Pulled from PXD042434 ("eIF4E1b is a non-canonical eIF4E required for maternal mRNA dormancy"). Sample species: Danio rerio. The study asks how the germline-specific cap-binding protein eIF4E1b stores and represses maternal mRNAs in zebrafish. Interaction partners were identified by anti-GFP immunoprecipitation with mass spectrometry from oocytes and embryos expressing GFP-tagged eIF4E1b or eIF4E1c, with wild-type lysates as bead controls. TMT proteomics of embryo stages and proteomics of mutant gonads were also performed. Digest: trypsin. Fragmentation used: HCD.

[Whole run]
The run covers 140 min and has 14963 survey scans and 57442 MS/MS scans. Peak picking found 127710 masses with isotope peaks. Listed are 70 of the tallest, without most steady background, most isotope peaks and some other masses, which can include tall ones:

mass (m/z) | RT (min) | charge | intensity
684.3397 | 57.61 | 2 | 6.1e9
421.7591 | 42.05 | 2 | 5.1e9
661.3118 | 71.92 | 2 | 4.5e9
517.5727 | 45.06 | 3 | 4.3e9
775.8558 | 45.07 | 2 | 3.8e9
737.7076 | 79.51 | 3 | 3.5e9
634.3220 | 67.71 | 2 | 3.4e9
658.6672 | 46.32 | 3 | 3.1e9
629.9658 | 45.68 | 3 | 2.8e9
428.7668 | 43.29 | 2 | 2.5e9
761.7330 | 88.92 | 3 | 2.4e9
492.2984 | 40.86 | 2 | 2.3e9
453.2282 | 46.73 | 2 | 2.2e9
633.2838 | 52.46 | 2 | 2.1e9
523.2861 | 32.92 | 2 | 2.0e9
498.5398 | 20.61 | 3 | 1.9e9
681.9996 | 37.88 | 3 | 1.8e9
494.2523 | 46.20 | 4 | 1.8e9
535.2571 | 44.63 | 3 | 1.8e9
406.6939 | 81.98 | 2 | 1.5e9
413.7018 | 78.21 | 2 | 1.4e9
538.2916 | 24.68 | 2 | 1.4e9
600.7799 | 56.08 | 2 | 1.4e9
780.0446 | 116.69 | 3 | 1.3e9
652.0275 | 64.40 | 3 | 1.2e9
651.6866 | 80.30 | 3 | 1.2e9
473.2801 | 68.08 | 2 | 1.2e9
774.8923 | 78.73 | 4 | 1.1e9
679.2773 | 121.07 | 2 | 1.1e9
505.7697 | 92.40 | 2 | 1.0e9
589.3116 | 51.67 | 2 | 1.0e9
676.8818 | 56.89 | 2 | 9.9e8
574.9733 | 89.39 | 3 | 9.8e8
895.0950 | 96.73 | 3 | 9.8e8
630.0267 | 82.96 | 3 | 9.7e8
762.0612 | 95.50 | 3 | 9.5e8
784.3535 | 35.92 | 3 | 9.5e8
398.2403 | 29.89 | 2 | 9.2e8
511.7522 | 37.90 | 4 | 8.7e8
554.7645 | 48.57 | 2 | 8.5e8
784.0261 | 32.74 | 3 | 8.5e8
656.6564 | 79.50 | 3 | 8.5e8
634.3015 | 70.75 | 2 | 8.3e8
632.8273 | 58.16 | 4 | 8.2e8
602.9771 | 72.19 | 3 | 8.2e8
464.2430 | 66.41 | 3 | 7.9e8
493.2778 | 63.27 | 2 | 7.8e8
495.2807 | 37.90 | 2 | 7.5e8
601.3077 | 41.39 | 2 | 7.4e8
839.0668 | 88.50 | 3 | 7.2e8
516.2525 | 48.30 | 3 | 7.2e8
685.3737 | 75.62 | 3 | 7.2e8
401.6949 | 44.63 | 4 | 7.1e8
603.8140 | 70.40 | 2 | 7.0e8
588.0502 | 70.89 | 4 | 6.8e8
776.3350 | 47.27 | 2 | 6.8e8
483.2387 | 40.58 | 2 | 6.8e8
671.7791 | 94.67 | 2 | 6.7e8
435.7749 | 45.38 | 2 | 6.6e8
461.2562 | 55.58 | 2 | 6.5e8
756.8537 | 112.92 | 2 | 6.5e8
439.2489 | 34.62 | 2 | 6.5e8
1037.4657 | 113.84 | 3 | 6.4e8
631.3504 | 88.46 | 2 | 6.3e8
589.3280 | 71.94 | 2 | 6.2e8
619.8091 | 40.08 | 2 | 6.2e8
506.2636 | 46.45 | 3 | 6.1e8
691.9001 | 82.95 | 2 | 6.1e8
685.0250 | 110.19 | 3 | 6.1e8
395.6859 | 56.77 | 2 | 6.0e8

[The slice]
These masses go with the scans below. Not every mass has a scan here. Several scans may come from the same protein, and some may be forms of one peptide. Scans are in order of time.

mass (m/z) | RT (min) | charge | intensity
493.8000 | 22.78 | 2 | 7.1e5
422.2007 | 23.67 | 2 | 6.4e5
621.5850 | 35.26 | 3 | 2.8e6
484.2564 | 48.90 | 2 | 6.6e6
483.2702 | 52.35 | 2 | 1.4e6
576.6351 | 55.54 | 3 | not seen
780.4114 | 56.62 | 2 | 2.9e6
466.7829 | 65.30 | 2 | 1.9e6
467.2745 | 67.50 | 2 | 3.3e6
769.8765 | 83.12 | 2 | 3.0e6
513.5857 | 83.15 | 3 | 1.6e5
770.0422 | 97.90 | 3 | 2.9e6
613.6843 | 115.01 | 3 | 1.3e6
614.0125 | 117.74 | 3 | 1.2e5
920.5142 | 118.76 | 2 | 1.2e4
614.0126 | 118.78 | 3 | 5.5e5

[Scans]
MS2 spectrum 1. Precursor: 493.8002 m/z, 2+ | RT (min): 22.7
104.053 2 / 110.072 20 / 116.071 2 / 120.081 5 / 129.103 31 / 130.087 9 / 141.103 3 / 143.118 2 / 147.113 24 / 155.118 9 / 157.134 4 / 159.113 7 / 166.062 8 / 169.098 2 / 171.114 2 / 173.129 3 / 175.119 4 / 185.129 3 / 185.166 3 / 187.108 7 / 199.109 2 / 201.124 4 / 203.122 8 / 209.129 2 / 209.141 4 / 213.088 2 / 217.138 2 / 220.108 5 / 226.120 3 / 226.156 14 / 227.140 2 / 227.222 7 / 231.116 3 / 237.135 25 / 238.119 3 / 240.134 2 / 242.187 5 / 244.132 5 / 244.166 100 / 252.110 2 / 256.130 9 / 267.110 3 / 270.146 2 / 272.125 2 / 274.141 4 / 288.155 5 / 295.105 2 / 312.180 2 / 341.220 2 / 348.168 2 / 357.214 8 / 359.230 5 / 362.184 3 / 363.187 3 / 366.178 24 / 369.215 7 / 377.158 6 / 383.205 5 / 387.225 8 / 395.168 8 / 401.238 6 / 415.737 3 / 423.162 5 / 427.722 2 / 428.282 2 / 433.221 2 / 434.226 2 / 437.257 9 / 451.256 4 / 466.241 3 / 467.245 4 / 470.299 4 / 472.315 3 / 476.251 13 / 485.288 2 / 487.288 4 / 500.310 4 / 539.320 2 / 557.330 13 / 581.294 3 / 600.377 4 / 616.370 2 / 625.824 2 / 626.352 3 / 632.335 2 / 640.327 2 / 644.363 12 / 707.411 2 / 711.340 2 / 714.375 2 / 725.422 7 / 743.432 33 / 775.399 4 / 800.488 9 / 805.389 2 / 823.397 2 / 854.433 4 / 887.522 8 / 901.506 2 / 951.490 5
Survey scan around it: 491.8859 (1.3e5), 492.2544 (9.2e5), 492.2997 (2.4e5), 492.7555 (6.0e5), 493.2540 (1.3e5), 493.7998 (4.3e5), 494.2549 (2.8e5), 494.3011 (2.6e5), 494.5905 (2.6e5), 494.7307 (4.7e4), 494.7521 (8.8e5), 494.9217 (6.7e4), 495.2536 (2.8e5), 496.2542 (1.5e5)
Peak labels:
m/z 147.113: y1
m/z 244.166: y2
m/z 487.288: y4
m/z 600.377: y5
m/z 800.488: y7
m/z 887.522: y8
m/z 187.108: b2
m/z 274.141: b3
m/z 387.225: b4
m/z 500.310: b5
m/z 743.432: b7
m/z 129.103: y1-H2O
m/z 130.087: y1-NH3
m/z 226.156: y2-H2O
m/z 227.140: y2-NH3
m/z 169.098: b2-H2O
m/z 256.130: b3-H2O
m/z 369.215: b4-H2O
m/z 725.422: b7-H2O
m/z 159.113: a2
m/z 359.230: a4
m/z 472.315: a5
m/z 485.288: p-NH3^2
m/z 270.146: int(SSL-H2O)
m/z 288.155: int(SSL)
m/z 357.214: int(IKD)
m/z 401.238: int(SSLI)
m/z 470.299: int(LIKD)
Shortlist:
  VSSLIKDPK (0.99)
Source protein: ATP synthase peripheral stalk subunit OSCP, mitochondrial (atp5po, Q6DRD1)

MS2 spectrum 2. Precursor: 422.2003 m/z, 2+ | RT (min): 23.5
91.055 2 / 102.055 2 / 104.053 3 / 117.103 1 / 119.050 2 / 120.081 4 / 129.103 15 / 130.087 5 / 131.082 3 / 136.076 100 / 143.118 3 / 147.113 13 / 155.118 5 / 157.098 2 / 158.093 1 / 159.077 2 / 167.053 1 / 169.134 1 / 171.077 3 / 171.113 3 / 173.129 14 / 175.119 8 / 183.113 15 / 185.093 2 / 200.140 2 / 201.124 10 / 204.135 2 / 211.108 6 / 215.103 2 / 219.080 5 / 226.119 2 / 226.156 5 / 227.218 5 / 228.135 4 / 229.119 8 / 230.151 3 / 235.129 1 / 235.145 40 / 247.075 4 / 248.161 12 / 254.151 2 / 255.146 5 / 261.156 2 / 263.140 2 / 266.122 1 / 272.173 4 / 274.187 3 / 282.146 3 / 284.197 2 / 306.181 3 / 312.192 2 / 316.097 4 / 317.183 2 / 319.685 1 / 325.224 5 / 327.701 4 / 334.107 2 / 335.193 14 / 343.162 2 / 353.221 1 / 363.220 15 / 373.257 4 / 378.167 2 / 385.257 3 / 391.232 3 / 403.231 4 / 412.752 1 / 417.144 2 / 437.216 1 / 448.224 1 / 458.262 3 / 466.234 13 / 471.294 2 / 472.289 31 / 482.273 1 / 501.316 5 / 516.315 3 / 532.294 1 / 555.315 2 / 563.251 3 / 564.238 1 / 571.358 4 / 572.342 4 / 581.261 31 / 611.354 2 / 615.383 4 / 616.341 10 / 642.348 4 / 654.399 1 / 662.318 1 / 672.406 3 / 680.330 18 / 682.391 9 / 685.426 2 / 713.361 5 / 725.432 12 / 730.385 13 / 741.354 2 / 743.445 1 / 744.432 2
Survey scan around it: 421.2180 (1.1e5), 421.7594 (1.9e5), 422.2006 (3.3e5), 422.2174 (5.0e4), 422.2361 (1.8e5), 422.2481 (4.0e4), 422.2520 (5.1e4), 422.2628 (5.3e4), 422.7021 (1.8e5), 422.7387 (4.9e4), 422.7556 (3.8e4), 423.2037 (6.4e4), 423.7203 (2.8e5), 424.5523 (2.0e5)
Peak labels:
m/z 147.113: y1
m/z 248.161: y2
m/z 335.193: y3
m/z 466.234: y4
m/z 581.261: y5
m/z 680.330: y6
m/z 263.140: b2
m/z 378.167: b3
m/z 129.103: y1-H2O
m/z 130.087: y1-NH3
m/z 230.151: y2-H2O
m/z 317.183: y3-H2O
m/z 448.224: y4-H2O
m/z 563.251: y5-H2O
m/z 564.238: y5-NH3
m/z 662.318: y6-H2O
m/z 235.145: a2
m/z 215.103: int(VD)
m/z 219.080: int(MS)
m/z 247.075: int(DM)
m/z 316.097: int(DMS-H2O)
m/z 334.107: int(DMS)
m/z 104.053: imm. M
m/z 136.076: imm. Y
Shortlist:
  YVDMSTK (0.99)
Source protein: ATP synthase peripheral stalk subunit OSCP, mitochondrial (atp5po, Q6DRD1)

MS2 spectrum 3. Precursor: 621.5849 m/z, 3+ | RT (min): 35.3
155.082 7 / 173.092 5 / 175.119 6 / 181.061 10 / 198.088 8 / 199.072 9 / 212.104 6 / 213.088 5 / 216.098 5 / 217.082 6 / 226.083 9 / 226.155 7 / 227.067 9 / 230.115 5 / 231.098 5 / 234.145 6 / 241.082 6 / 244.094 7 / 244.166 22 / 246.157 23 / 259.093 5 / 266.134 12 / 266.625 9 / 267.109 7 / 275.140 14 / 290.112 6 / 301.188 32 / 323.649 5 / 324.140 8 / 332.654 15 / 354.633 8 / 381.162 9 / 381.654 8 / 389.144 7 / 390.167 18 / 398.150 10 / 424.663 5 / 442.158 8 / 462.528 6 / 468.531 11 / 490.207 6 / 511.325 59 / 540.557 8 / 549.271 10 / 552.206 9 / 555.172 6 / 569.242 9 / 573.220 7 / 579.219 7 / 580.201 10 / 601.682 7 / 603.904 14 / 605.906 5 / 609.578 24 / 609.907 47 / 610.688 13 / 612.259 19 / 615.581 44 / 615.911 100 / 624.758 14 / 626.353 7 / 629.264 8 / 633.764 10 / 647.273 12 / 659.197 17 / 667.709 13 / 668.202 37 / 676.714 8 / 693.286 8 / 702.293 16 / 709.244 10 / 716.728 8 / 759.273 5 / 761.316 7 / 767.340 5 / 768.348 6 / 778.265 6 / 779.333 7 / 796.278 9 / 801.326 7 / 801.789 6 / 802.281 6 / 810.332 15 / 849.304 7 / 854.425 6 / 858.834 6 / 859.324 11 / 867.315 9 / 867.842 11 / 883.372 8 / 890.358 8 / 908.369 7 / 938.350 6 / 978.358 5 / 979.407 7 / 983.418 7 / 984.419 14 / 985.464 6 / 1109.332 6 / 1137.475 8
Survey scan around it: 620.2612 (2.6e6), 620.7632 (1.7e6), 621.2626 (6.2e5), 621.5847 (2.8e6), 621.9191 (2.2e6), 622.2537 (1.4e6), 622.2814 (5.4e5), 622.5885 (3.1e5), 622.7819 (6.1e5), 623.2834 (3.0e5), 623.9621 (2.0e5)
Peak labels: no ion series assigned
Shortlist: no reliable match

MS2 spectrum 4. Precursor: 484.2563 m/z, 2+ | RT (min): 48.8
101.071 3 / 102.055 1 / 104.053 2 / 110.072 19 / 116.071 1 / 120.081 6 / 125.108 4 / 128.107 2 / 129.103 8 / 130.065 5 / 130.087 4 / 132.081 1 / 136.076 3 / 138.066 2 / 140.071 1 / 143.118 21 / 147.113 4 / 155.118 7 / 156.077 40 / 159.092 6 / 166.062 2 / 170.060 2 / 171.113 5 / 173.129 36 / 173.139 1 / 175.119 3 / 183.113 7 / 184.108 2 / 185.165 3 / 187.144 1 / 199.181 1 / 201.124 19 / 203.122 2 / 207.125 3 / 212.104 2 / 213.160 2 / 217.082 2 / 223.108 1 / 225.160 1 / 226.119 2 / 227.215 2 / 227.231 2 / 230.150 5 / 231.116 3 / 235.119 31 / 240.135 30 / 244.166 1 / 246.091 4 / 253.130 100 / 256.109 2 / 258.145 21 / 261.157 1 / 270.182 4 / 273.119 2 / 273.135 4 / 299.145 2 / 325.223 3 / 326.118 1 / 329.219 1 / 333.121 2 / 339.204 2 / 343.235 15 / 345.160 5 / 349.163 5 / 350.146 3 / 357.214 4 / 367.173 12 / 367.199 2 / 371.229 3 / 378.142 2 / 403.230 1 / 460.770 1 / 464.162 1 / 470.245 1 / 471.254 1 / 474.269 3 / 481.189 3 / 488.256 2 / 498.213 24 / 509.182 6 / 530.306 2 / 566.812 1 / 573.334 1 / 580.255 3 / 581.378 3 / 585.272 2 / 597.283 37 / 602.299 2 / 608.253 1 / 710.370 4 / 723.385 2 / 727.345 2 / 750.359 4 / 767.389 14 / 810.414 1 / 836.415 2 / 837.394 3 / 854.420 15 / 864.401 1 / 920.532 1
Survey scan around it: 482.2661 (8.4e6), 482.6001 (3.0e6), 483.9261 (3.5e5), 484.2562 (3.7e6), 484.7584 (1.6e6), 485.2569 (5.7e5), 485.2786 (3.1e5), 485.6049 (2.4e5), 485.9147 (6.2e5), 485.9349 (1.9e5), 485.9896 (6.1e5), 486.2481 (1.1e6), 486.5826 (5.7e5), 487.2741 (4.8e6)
Peak labels:
m/z 156.077: y1
m/z 253.130: y2
m/z 367.173: y3
m/z 498.213: y4
m/z 597.283: y5
m/z 299.145: y5^2
m/z 710.370: y6
m/z 767.389: y7
m/z 854.420: y8
m/z 201.124: b2
m/z 258.145: b3
m/z 371.229: b4
m/z 138.066: y1-H2O
m/z 235.119: y2-H2O
m/z 349.163: y3-H2O
m/z 350.146: y3-NH3
m/z 481.189: y4-NH3
m/z 580.255: y5-NH3
m/z 750.359: y7-NH3
m/z 836.415: y8-H2O
m/z 837.394: y8-NH3
m/z 183.113: b2-H2O
m/z 240.135: b3-H2O
m/z 173.129: a2
m/z 230.150: a3
m/z 343.235: a4
m/z 143.118: int(GI-CO)
m/z 171.113: int(GI)
m/z 184.108: int(NP-CO)
m/z 185.165: int(IV-CO)
m/z 203.122: int(VM-CO)
m/z 212.104: int(NP)
m/z 213.160: int(IV)
m/z 231.116: int(VM)
m/z 246.091: int(MN)
m/z 270.182: int(GIV)
m/z 345.160: int(VMN)
m/z 357.214: int(SGIV)
m/z 104.053: imm. M
m/z 110.072: imm. H
Shortlist:
  LSGIVMNPH (0.99)
Source protein: ATP synthase peripheral stalk subunit OSCP, mitochondrial (atp5po, Q6DRD1)

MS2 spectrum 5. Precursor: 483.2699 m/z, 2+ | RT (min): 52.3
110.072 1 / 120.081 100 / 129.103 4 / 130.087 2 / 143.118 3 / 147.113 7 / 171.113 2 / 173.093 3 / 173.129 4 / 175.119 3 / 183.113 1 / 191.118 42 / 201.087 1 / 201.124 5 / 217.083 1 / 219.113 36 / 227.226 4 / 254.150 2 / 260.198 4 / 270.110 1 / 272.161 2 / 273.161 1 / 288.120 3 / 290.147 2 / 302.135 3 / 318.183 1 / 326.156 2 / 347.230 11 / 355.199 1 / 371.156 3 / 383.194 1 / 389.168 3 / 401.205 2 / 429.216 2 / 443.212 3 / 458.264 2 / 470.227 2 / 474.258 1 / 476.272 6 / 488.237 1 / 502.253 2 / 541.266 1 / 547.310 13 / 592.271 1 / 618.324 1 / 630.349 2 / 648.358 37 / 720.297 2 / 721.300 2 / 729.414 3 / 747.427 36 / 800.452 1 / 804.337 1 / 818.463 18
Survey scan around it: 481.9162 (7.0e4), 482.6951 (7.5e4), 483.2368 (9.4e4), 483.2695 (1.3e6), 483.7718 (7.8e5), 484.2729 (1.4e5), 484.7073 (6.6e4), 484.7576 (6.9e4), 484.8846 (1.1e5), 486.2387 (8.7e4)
Peak labels:
m/z 147.113: y1
m/z 260.198: y2
m/z 347.230: y3
m/z 476.272: y4
m/z 547.310: y5
m/z 648.358: y6
m/z 747.427: y7
m/z 818.463: y8
m/z 219.113: b2
m/z 318.183: b3
m/z 129.103: y1-H2O
m/z 130.087: y1-NH3
m/z 458.264: y4-H2O
m/z 630.349: y6-H2O
m/z 729.414: y7-H2O
m/z 800.452: y8-H2O
m/z 191.118: a2
m/z 143.118: int(AV-CO)
m/z 171.113: int(AV)
m/z 173.093: int(TA)
m/z 173.129: int(VT-CO)
m/z 183.113: int(VT-H2O)
m/z 201.087: int(AE)
m/z 201.124: int(VT)
m/z 217.083: int(ES)
m/z 254.150: int(AVT-H2O)
m/z 270.110: int(AES-H2O)
m/z 272.161: int(AVT)
m/z 288.120: int(AES)
m/z 302.135: int(TAE)
m/z 389.168: int(TAES)
m/z 401.205: int(VTAE)
m/z 120.081: imm. F
Shortlist:
  FAVTAESLK (0.99)
Source protein: Dynein light intermediate chain (dync1li2, F1RB89)

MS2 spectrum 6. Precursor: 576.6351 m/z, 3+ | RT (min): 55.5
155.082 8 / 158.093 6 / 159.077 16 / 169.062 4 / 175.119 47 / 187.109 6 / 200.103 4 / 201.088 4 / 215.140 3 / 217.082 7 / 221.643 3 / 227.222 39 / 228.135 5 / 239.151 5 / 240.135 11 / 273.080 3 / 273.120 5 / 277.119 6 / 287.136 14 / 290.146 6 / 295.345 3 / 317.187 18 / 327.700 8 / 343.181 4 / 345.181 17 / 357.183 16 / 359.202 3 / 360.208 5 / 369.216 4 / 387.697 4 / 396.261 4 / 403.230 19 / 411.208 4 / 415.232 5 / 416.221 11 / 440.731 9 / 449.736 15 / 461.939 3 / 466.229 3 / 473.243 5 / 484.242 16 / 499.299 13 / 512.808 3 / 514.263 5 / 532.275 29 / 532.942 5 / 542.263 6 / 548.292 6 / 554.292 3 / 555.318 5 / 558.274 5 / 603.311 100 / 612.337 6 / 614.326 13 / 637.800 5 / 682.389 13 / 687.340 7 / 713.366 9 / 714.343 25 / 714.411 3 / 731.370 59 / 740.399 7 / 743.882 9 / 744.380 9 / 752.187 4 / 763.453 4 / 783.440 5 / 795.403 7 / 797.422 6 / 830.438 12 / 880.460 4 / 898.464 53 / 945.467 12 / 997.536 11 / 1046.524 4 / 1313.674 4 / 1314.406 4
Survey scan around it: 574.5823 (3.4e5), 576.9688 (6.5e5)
Peak labels:
m/z 175.119: y1
m/z 290.146: y2
m/z 403.230: y3
m/z 532.275: y4
m/z 603.311: y5
m/z 731.370: y6
m/z 830.438: y7
m/z 945.467: y8
m/z 1313.674: y12
m/z 159.077: b2
m/z 287.136: b3
m/z 415.232: b4
m/z 682.389: b7
m/z 783.440: b8
m/z 898.464: b9
m/z 449.736: b9^2
m/z 997.536: b10
m/z 158.093: y1-NH3
m/z 273.120: y2-NH3
m/z 514.263: y4-H2O
m/z 713.366: y6-H2O
m/z 714.343: y6-NH3
m/z 357.183: y6-H2O^2
m/z 880.460: b9-H2O
m/z 440.731: b9-H2O^2
m/z 554.292: b11-H2O^2
m/z 155.082: int(PG)
m/z 200.103: int(QA)
m/z 201.088: int(AE)
m/z 215.140: int(LT)
m/z 217.082: int(TD)
m/z 228.135: int(VQ)
m/z 369.216: int(PGLT)
m/z 396.261: int(KPGL)
m/z 484.242: int(PGLTD)
Shortlist:
  TGQKPGLTDVQAELDR (0.99)
Source protein: Dynein light intermediate chain (dync1li2, F1RB89)

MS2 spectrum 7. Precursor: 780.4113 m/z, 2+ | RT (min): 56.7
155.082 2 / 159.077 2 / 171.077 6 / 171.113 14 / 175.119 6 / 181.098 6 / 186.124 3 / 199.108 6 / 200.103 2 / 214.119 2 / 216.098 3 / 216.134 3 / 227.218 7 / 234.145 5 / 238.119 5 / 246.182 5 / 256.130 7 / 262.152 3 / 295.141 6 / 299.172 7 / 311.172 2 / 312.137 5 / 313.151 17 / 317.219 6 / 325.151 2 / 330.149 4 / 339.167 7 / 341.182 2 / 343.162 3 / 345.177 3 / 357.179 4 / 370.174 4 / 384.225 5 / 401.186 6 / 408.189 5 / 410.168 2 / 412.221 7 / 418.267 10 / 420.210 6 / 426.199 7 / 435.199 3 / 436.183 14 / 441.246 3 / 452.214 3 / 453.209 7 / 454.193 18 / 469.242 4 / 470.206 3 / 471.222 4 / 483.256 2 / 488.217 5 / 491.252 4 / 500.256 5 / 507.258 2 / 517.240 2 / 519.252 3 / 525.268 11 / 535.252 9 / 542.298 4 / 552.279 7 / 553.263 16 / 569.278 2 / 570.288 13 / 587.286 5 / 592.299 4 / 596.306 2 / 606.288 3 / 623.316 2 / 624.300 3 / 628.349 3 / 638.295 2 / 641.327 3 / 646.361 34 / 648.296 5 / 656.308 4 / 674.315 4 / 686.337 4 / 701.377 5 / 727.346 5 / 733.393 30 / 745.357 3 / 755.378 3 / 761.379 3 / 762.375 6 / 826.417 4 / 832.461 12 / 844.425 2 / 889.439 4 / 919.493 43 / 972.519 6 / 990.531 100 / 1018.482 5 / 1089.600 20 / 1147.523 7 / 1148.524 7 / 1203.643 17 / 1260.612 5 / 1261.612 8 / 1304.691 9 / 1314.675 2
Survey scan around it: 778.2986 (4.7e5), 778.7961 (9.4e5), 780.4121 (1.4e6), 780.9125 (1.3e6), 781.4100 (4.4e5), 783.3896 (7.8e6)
Peak labels:
m/z 246.182: y2
m/z 317.219: y3
m/z 418.267: y4
m/z 646.361: y6
m/z 733.393: y7
m/z 832.461: y8
m/z 919.493: y9
m/z 990.531: y10
m/z 1089.600: y11
m/z 1203.643: y12
m/z 1304.691: y13
m/z 701.377: y14^2
m/z 159.077: b2
m/z 256.130: b3
m/z 357.179: b4
m/z 471.222: b5
m/z 570.288: b6
m/z 641.327: b7
m/z 628.349: y6-H2O
m/z 972.519: y10-H2O
m/z 238.119: b3-H2O
m/z 339.167: b4-H2O
m/z 453.209: b5-H2O
m/z 454.193: b5-NH3
m/z 552.279: b6-H2O
m/z 553.263: b6-NH3
m/z 623.316: b7-H2O
m/z 624.300: b7-NH3
m/z 542.298: a6
m/z 155.082: int(GP)
m/z 171.113: int(VA)
m/z 181.098: int(PT-H2O)
m/z 186.124: int(NV-CO)
m/z 199.108: int(PT)
m/z 214.119: int(NV)
m/z 216.098: int(TN)
m/z 295.141: int(PTN-H2O)
m/z 312.137: int(PMT-H2O)
m/z 313.151: int(PTN)
m/z 330.149: int(PMT)
m/z 345.177: int(ASVS)
m/z 370.174: int(GPTN)
m/z 401.186: int(PMTA)
m/z 412.221: int(PTNV)
m/z 483.256: int(PTNVA)
m/z 500.256: int(PMTAV)
Shortlist:
  TGPTNVASVSPMTAVK (0.99)
Source protein: Dynein light intermediate chain (dync1li2, F1RB89)

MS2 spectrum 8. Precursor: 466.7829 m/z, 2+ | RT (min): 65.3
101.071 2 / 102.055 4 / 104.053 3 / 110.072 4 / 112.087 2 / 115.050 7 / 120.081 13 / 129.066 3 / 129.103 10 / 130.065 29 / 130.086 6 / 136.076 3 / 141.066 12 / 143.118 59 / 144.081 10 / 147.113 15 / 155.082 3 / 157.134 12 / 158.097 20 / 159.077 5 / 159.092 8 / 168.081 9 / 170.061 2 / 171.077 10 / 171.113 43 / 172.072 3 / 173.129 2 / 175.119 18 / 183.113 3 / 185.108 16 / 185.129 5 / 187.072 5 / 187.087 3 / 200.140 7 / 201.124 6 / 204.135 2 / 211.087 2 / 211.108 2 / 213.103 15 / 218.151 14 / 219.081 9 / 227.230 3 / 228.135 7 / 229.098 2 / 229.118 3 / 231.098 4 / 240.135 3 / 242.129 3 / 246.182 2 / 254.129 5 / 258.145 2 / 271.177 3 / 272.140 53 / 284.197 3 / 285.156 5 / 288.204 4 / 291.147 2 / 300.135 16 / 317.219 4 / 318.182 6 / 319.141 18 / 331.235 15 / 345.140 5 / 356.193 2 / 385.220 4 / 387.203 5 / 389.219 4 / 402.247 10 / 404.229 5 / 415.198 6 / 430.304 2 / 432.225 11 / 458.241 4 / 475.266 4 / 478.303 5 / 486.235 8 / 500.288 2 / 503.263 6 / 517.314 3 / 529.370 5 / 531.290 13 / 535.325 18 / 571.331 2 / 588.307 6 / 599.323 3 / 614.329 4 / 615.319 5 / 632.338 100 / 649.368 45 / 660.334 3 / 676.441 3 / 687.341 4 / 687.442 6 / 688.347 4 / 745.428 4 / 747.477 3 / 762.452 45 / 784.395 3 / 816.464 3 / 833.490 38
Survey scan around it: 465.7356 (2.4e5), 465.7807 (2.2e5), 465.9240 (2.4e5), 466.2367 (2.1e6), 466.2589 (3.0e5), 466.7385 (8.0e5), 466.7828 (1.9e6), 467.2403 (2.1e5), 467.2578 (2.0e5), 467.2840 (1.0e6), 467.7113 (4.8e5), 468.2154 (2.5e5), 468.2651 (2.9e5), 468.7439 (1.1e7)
Peak labels:
m/z 147.113: y1
m/z 218.151: y2
m/z 331.235: y3
m/z 478.303: y4
m/z 535.325: y5
m/z 649.368: y6
m/z 762.452: y7
m/z 833.490: y8
m/z 171.113: b2
m/z 284.197: b3
m/z 129.103: y1-H2O
m/z 130.086: y1-NH3
m/z 200.140: y2-H2O
m/z 201.124: y2-NH3
m/z 632.338: y6-NH3
m/z 745.428: y7-NH3
m/z 816.464: y8-NH3
m/z 143.118: a2
m/z 157.134: int(AL-CO)
m/z 172.072: int(NG)
m/z 185.129: int(AL)
m/z 228.135: int(LN)
m/z 285.156: int(LNG)
m/z 318.182: int(GFL)
m/z 319.141: int(NGF)
m/z 356.193: int(ALNG)
m/z 389.219: int(GFLA)
m/z 432.225: int(LNGF)
m/z 120.081: imm. F
Shortlist:
  VALNGFLAK (0.99)
Source protein: ATP synthase peripheral stalk subunit OSCP, mitochondrial (atp5po, Q6DRD1)
Probably co-isolated: DMGTVILGK/2 at m/z 467.26, with y2 204.135, y3 317.219, y4 430.304, y5 529.370, y7 687.442

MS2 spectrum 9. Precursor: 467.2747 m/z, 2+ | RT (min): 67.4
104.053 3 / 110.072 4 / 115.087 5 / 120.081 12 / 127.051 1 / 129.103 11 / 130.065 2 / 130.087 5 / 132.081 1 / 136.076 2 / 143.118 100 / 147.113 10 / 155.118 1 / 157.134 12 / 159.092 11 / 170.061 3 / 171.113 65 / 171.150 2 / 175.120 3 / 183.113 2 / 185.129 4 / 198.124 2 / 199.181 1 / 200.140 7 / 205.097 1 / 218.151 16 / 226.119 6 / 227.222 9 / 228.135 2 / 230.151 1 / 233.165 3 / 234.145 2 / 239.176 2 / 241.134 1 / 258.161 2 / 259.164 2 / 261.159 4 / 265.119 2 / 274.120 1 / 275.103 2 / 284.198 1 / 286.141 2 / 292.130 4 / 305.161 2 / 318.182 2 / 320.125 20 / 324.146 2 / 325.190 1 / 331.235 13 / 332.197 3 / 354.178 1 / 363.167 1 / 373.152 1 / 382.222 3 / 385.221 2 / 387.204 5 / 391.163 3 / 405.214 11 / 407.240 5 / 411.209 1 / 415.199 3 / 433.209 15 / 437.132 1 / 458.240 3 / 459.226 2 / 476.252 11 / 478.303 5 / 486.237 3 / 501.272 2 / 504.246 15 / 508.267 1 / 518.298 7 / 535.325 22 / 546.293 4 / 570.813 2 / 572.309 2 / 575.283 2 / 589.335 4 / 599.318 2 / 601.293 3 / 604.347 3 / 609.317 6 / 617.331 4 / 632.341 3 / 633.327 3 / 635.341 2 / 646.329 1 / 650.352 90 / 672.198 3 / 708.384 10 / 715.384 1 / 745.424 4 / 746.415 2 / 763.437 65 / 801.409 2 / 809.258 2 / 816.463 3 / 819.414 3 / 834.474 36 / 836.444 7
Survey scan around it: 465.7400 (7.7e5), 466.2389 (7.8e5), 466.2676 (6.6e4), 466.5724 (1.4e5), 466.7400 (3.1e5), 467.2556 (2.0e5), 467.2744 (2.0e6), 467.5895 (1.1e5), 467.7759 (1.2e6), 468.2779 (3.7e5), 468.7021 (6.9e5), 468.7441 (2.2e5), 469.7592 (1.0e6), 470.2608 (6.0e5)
Relative to scan 8, this peptide measures about 0.98 Da heavier. Shared peaks include that scan's b2, b3, y1, y2, y3, y4 and y5. Moved by the same mass: scan 8's y6 to 650.352, y7 to 763.437, y8 to 834.474.
Peak labels:
m/z 147.113: y1
m/z 218.151: y2
m/z 331.235: y3
m/z 478.303: y4
m/z 535.325: y5
m/z 650.352: y6
m/z 763.437: y7
m/z 382.222: y7^2
m/z 834.474: y8
m/z 171.113: b2
m/z 284.198: b3
m/z 129.103: y1-H2O
m/z 130.087: y1-NH3
m/z 200.140: y2-H2O
m/z 518.298: y5-NH3
m/z 633.327: y6-NH3
m/z 746.415: y7-NH3
m/z 143.118: a2
m/z 157.134: int(AL-CO)
m/z 185.129: int(AL)
m/z 205.097: int(GF)
m/z 233.165: int(FL-CO)
m/z 261.159: int(FL)
m/z 286.141: int(LN[Deamidated]G)
m/z 318.182: int(GFL)
m/z 320.125: int(N[Deamidated]GF)
m/z 332.197: int(FLA)
m/z 433.209: int(LN[Deamidated]GF)
m/z 120.081: imm. F
Shortlist:
  VALN[Deamidated]GFLAK (0.99)
Source protein: ATP synthase peripheral stalk subunit OSCP, mitochondrial (atp5po, Q6DRD1)

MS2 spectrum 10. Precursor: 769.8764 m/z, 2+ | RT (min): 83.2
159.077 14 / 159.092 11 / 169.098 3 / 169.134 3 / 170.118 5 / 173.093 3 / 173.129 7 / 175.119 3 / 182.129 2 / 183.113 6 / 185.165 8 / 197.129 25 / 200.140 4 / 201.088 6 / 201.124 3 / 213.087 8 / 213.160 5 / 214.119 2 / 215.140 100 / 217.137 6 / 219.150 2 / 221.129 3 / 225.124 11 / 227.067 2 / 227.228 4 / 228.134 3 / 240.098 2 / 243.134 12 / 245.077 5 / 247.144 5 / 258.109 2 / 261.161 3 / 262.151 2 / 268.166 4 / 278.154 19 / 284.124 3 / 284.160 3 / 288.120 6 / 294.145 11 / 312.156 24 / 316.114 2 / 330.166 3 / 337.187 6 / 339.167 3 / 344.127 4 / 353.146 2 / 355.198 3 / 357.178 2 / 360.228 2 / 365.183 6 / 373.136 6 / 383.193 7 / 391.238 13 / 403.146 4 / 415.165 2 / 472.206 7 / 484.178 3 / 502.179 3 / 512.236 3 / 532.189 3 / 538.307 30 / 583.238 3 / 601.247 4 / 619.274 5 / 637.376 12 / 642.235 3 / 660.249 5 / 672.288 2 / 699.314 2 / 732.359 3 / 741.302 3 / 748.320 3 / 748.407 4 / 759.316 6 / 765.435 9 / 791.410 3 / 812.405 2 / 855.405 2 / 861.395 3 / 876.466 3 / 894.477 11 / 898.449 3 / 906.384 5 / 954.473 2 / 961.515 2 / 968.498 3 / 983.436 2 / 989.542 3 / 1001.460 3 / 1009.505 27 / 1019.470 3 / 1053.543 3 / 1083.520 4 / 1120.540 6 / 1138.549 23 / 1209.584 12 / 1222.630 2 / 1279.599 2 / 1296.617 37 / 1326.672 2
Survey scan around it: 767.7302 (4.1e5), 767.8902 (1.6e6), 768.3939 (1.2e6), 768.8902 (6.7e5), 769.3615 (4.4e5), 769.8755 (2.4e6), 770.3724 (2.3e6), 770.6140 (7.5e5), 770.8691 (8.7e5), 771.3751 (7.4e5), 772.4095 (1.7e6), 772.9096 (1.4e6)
Peak labels:
m/z 278.154: y2
m/z 391.238: y3
m/z 538.307: y4
m/z 637.376: y5
m/z 765.435: y6
m/z 894.477: y7
m/z 1009.505: y8
m/z 1138.549: y9
m/z 1209.584: y10
m/z 1296.617: y11
m/z 243.134: b2
m/z 330.166: b3
m/z 748.407: y6-NH3
m/z 876.466: y7-H2O
m/z 1120.540: y9-H2O
m/z 1279.599: y11-NH3
m/z 225.124: b2-H2O
m/z 312.156: b3-H2O
m/z 383.193: b4-H2O
m/z 512.236: b5-H2O
m/z 983.436: b9-H2O
m/z 215.140: a2
m/z 159.077: int(SA)
m/z 173.093: int(AE-CO)
m/z 173.129: int(IS-CO)
m/z 183.113: int(IS-H2O)
m/z 200.140: int(QV-CO)
m/z 201.088: int(AE)
m/z 201.124: int(IS)
m/z 219.150: int(VF-CO)
m/z 227.067: int(ED-H2O)
m/z 228.134: int(QV)
m/z 240.098: int(EQ-H2O)
m/z 245.077: int(ED)
m/z 247.144: int(VF)
m/z 258.109: int(EQ)
m/z 261.161: int(FL)
m/z 288.120: int(SAE)
m/z 316.114: int(AED)
m/z 339.167: int(EQV-H2O)
m/z 357.178: int(EQV)
m/z 360.228: int(VFL)
m/z 373.136: int(DEQ)
m/z 403.146: int(SAED)
m/z 472.206: int(DEQV)
m/z 502.179: int(EDEQ)
Shortlist:
  EISAEDEQVFLMK (0.99)
Source protein: Dynein light intermediate chain (dync1li2, F1RB89)

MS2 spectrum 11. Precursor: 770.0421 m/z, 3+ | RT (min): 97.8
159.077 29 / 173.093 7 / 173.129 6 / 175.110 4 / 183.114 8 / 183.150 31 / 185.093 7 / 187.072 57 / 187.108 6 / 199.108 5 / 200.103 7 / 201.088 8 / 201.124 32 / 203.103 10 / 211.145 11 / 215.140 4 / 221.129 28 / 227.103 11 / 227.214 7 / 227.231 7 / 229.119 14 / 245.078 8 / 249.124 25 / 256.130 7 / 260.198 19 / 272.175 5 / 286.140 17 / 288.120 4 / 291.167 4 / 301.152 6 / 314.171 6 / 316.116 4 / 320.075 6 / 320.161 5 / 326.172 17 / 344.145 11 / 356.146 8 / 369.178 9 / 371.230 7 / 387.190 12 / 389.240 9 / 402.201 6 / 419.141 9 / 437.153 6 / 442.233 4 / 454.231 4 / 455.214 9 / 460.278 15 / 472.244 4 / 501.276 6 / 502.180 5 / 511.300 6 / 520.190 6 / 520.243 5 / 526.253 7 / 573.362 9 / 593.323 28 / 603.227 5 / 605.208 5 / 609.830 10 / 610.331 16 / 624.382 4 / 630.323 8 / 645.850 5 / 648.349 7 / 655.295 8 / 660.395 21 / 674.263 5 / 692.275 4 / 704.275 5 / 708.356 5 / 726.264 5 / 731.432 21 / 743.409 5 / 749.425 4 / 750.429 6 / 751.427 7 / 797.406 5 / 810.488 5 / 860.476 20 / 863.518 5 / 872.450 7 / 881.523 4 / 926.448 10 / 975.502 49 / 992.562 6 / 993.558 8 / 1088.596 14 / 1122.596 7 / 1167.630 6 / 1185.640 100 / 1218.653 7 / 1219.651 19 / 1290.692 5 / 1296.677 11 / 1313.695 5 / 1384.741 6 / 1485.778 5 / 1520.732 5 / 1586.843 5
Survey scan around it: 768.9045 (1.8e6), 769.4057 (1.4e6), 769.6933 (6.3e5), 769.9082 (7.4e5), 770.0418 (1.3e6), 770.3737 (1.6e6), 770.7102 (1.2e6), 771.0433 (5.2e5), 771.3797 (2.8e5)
Peak labels:
m/z 260.198: y2
m/z 389.240: y3
m/z 460.278: y4
m/z 573.362: y5
m/z 660.395: y6
m/z 731.432: y7
m/z 860.476: y8
m/z 975.502: y9
m/z 1088.596: y10
m/z 1185.640: y11
m/z 593.323: y11^2
m/z 1313.695: y12
m/z 1384.741: y13
m/z 1485.778: y14
m/z 1586.843: y15
m/z 187.072: b2
m/z 286.140: b3
m/z 387.190: b4
m/z 371.230: y3-H2O
m/z 1167.630: y11-H2O
m/z 1296.677: y12-NH3
m/z 648.349: y12-H2O^2
m/z 369.178: b4-H2O
m/z 605.208: b6-H2O
m/z 704.275: b7-H2O
m/z 159.077: a2
m/z 173.093: int(TA)
m/z 173.129: int(VT-CO)
m/z 175.110: int(TT-CO)
m/z 183.114: int(VT-H2O)
m/z 183.150: int(PL-CO)
m/z 185.093: int(TT-H2O)
m/z 187.108: int(SV)
m/z 200.103: int(AQ)
m/z 201.088: int(EA)
m/z 201.124: int(VT)
m/z 203.103: int(TT)
m/z 211.145: int(PL)
m/z 229.119: int(EV)
m/z 245.078: int(DE)
m/z 288.120: int(EAS)
m/z 301.152: int(TAQ)
m/z 314.171: int(LAE)
m/z 316.116: int(DEA)
m/z 326.172: int(PLD)
m/z 402.201: int(TTAQ)
m/z 437.153: int(VTC[+45.9877]S)
m/z 454.231: int(QPLD)
m/z 455.214: int(PLDE)
m/z 526.253: int(PLDEA)
Shortlist:
  GEVTC[+45.9877]SVTTAQPLDEASLAELK (0.90)
Source protein: ATP synthase peripheral stalk subunit OSCP, mitochondrial (atp5po, Q6DRD1)

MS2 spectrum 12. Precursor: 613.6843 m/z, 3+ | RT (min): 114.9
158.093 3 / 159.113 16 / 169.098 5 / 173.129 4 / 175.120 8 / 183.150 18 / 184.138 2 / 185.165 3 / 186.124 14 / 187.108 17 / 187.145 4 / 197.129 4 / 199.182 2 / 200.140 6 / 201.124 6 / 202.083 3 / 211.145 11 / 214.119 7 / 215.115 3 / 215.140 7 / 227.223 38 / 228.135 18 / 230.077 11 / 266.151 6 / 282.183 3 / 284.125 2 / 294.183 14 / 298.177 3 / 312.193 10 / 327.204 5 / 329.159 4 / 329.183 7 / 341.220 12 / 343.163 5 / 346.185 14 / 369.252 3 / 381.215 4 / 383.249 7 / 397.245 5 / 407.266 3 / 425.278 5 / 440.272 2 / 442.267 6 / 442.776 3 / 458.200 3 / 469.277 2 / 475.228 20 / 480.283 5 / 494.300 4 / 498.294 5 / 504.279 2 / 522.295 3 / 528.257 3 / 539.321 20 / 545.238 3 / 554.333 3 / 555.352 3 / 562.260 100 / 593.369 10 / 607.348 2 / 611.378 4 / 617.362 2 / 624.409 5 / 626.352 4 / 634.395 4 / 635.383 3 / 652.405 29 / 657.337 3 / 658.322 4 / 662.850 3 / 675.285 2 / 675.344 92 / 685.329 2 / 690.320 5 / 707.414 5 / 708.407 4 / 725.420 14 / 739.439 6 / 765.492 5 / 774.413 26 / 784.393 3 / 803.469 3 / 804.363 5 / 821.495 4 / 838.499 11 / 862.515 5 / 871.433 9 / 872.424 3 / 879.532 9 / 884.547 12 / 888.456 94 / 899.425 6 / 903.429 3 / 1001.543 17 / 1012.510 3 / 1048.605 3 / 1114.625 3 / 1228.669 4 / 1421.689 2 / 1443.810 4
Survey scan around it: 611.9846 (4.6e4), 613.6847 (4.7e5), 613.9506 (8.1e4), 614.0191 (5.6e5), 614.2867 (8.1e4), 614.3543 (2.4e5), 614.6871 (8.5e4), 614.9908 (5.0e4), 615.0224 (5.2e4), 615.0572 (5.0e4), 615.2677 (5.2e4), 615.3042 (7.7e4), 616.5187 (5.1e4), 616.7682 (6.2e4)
Peak labels:
m/z 175.120: y1
m/z 346.185: y3
m/z 475.228: y4
m/z 562.260: y5
m/z 675.344: y6
m/z 774.413: y7
m/z 888.456: y8
m/z 1001.543: y9
m/z 1114.625: y10
m/z 1228.669: y11
m/z 187.108: b2
m/z 397.245: b4
m/z 498.294: b5
m/z 611.378: b6
m/z 725.420: b7
m/z 838.499: b8
m/z 158.093: y1-NH3
m/z 215.115: y2-NH3
m/z 329.159: y3-NH3
m/z 458.200: y4-NH3
m/z 545.238: y5-NH3
m/z 657.337: y6-H2O
m/z 658.322: y6-NH3
m/z 871.433: y8-NH3
m/z 169.098: b2-H2O
m/z 266.151: b3-H2O
m/z 480.283: b5-H2O
m/z 593.369: b6-H2O
m/z 707.414: b7-H2O
m/z 1048.605: b10-NH3
m/z 159.113: a2
m/z 369.252: a4
m/z 173.129: int(LS-CO)
m/z 183.150: int(PI-CO)
m/z 186.124: int(NV-CO)
m/z 187.145: int(IT-CO)
m/z 197.129: int(IT-H2O)
m/z 200.140: int(IN-CO)
m/z 201.124: int(LS)
m/z 211.145: int(PI)
m/z 214.119: int(NV)
m/z 215.140: int(IT)
m/z 228.135: int(IN)
m/z 294.183: int(PIT-H2O)
m/z 298.177: int(SPI)
m/z 312.193: int(PIT)
m/z 327.204: int(INV)
m/z 329.183: int(TIN)
m/z 341.220: int(INL)
m/z 425.278: int(PITI)
m/z 442.267: int(ITIN)
m/z 539.321: int(PITIN)
m/z 652.405: int(PITINL)
Shortlist:
  VSPITINLINVLSENGR (0.99)
Source protein: ATP synthase peripheral stalk subunit OSCP, mitochondrial (atp5po, Q6DRD1)

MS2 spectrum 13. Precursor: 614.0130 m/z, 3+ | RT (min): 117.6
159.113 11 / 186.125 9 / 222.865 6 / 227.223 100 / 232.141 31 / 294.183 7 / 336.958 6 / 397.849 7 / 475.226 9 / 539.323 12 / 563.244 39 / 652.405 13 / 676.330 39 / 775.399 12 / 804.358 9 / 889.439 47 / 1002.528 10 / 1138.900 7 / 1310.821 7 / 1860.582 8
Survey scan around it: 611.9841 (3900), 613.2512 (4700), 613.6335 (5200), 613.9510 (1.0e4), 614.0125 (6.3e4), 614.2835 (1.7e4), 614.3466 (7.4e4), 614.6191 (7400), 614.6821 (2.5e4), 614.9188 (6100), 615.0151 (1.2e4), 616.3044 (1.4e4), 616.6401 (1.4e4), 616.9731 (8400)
Against scan 12, the neutral mass is about 0.99 Da heavier. Moved by the same mass: scan 12's y5 to 563.244, y6 to 676.330, y7 to 775.399, y8 to 889.439, y9 to 1002.528.
Peak labels:
m/z 232.141: y2
m/z 563.244: y5
m/z 676.330: y6
m/z 775.399: y7
m/z 889.439: y8
m/z 1002.528: y9
m/z 159.113: a2
m/z 539.323: int(PITIN)
m/z 652.405: int(PITINL)
Shortlist:
  VSPITINLINVLSEN[Deamidated]GR (0.85)
Source protein: ATP synthase peripheral stalk subunit OSCP, mitochondrial (atp5po, Q6DRD1)

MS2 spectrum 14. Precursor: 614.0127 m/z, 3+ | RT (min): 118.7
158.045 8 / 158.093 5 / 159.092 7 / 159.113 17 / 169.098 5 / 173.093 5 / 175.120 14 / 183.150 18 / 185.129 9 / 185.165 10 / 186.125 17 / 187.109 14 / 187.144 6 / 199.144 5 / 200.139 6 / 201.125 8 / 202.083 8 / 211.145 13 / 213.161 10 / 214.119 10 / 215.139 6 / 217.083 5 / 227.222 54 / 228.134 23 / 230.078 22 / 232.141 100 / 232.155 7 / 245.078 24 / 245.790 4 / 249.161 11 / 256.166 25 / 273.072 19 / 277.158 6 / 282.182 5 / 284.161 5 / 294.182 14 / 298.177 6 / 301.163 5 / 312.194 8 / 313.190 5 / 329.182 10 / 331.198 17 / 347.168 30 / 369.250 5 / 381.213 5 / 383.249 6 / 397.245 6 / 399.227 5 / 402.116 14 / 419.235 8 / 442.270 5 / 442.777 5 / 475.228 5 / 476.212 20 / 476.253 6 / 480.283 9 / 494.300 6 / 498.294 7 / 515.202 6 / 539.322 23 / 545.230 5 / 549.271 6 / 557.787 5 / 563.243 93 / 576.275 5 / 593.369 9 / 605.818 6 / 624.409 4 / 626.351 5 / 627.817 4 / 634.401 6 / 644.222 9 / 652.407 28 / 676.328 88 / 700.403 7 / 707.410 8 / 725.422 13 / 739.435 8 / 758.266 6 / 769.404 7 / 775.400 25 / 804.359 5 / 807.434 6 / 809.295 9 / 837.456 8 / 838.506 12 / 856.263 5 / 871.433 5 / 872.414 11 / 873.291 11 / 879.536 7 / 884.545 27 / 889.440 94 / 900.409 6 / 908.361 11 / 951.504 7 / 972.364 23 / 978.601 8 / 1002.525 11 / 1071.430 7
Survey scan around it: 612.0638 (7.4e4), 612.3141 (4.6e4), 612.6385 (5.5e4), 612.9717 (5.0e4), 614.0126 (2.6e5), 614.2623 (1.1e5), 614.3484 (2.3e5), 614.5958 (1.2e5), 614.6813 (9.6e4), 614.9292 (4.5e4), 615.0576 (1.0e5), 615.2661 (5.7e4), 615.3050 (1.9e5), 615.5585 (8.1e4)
The same precursor as scan 13. The peaks in common include that scan's y2, y5, y6, y7, y8 and y9.
Peak labels:
m/z 175.120: y1
m/z 232.141: y2
m/z 347.168: y3
m/z 476.212: y4
m/z 563.243: y5
m/z 676.328: y6
m/z 775.400: y7
m/z 889.440: y8
m/z 1002.525: y9
m/z 187.109: b2
m/z 284.161: b3
m/z 397.245: b4
m/z 498.294: b5
m/z 725.422: b7
m/z 838.506: b8
m/z 158.093: y1-NH3
m/z 545.230: y5-H2O
m/z 871.433: y8-H2O
m/z 872.414: y8-NH3
m/z 169.098: b2-H2O
m/z 480.283: b5-H2O
m/z 593.369: b6-H2O
m/z 707.410: b7-H2O
m/z 159.113: a2
m/z 256.166: a3
m/z 369.250: a4
m/z 183.150: int(PI-CO)
m/z 185.165: int(VL-CO)
m/z 186.125: int(NV-CO)
m/z 187.144: int(IT-CO)
m/z 200.139: int(IN-CO)
m/z 201.125: int(LS)
m/z 211.145: int(PI)
m/z 213.161: int(VL)
m/z 214.119: int(NV)
m/z 215.139: int(IT)
m/z 217.083: int(SE)
m/z 228.134: int(IN)
m/z 245.078: int(EN[Deamidated])
m/z 294.182: int(PIT-H2O)
m/z 298.177: int(SPI)
m/z 312.194: int(PIT)
m/z 329.182: int(TIN)
m/z 399.227: int(SPIT)
m/z 442.270: int(ITIN)
m/z 539.322: int(PITIN)
m/z 652.407: int(PITINL)
Shortlist:
  VSPITINLINVLSEN[Deamidated]GR (0.99)
Source protein: ATP synthase peripheral stalk subunit OSCP, mitochondrial (atp5po, Q6DRD1)

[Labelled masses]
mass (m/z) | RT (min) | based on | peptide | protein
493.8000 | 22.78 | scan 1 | VSSLIKDPK | atp5po
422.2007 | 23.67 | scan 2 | YVDMSTK | atp5po
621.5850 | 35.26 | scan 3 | unknown | -
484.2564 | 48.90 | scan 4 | LSGIVMNPH | atp5po
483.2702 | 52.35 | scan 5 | FAVTAESLK | dync1li2
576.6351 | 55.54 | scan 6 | TGQKPGLTDVQAELDR | dync1li2
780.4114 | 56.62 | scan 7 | TGPTNVASVSPMTAVK | dync1li2
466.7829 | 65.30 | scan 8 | VALNGFLAK | atp5po
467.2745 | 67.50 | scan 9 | VALN[Deamidated]GFLAK | atp5po
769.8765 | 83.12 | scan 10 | EISAEDEQVFLMK | dync1li2
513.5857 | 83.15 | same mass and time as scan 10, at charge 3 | EISAEDEQVFLMK | dync1li2
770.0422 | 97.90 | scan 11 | GEVTC[+45.9877]SVTTAQPLDEASLAELK | atp5po
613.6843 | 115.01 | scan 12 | VSPITINLINVLSENGR | atp5po
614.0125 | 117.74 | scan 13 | VSPITINLINVLSEN[Deamidated]GR | atp5po
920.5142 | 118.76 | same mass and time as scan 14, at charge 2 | VSPITINLINVLSEN[Deamidated]GR | atp5po
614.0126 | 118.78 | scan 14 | VSPITINLINVLSEN[Deamidated]GR | atp5po

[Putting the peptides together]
- Scans 1, 2, 4, 8, 9, 11, 12, 13 and 14: 6 peptides of ATP synthase peripheral stalk subunit OSCP, mitochondrial (atp5po, Q6DRD1). These scans cover residues 62-79, 98-114, 134-164 and 190-196 of its 209 residues.
- Scans 5, 6, 7 and 10: 4 peptides of Dynein light intermediate chain (dync1li2, F1RB89). These scans cover residues 117-125, 348-360, 393-408 and 464-479 of its 500 residues.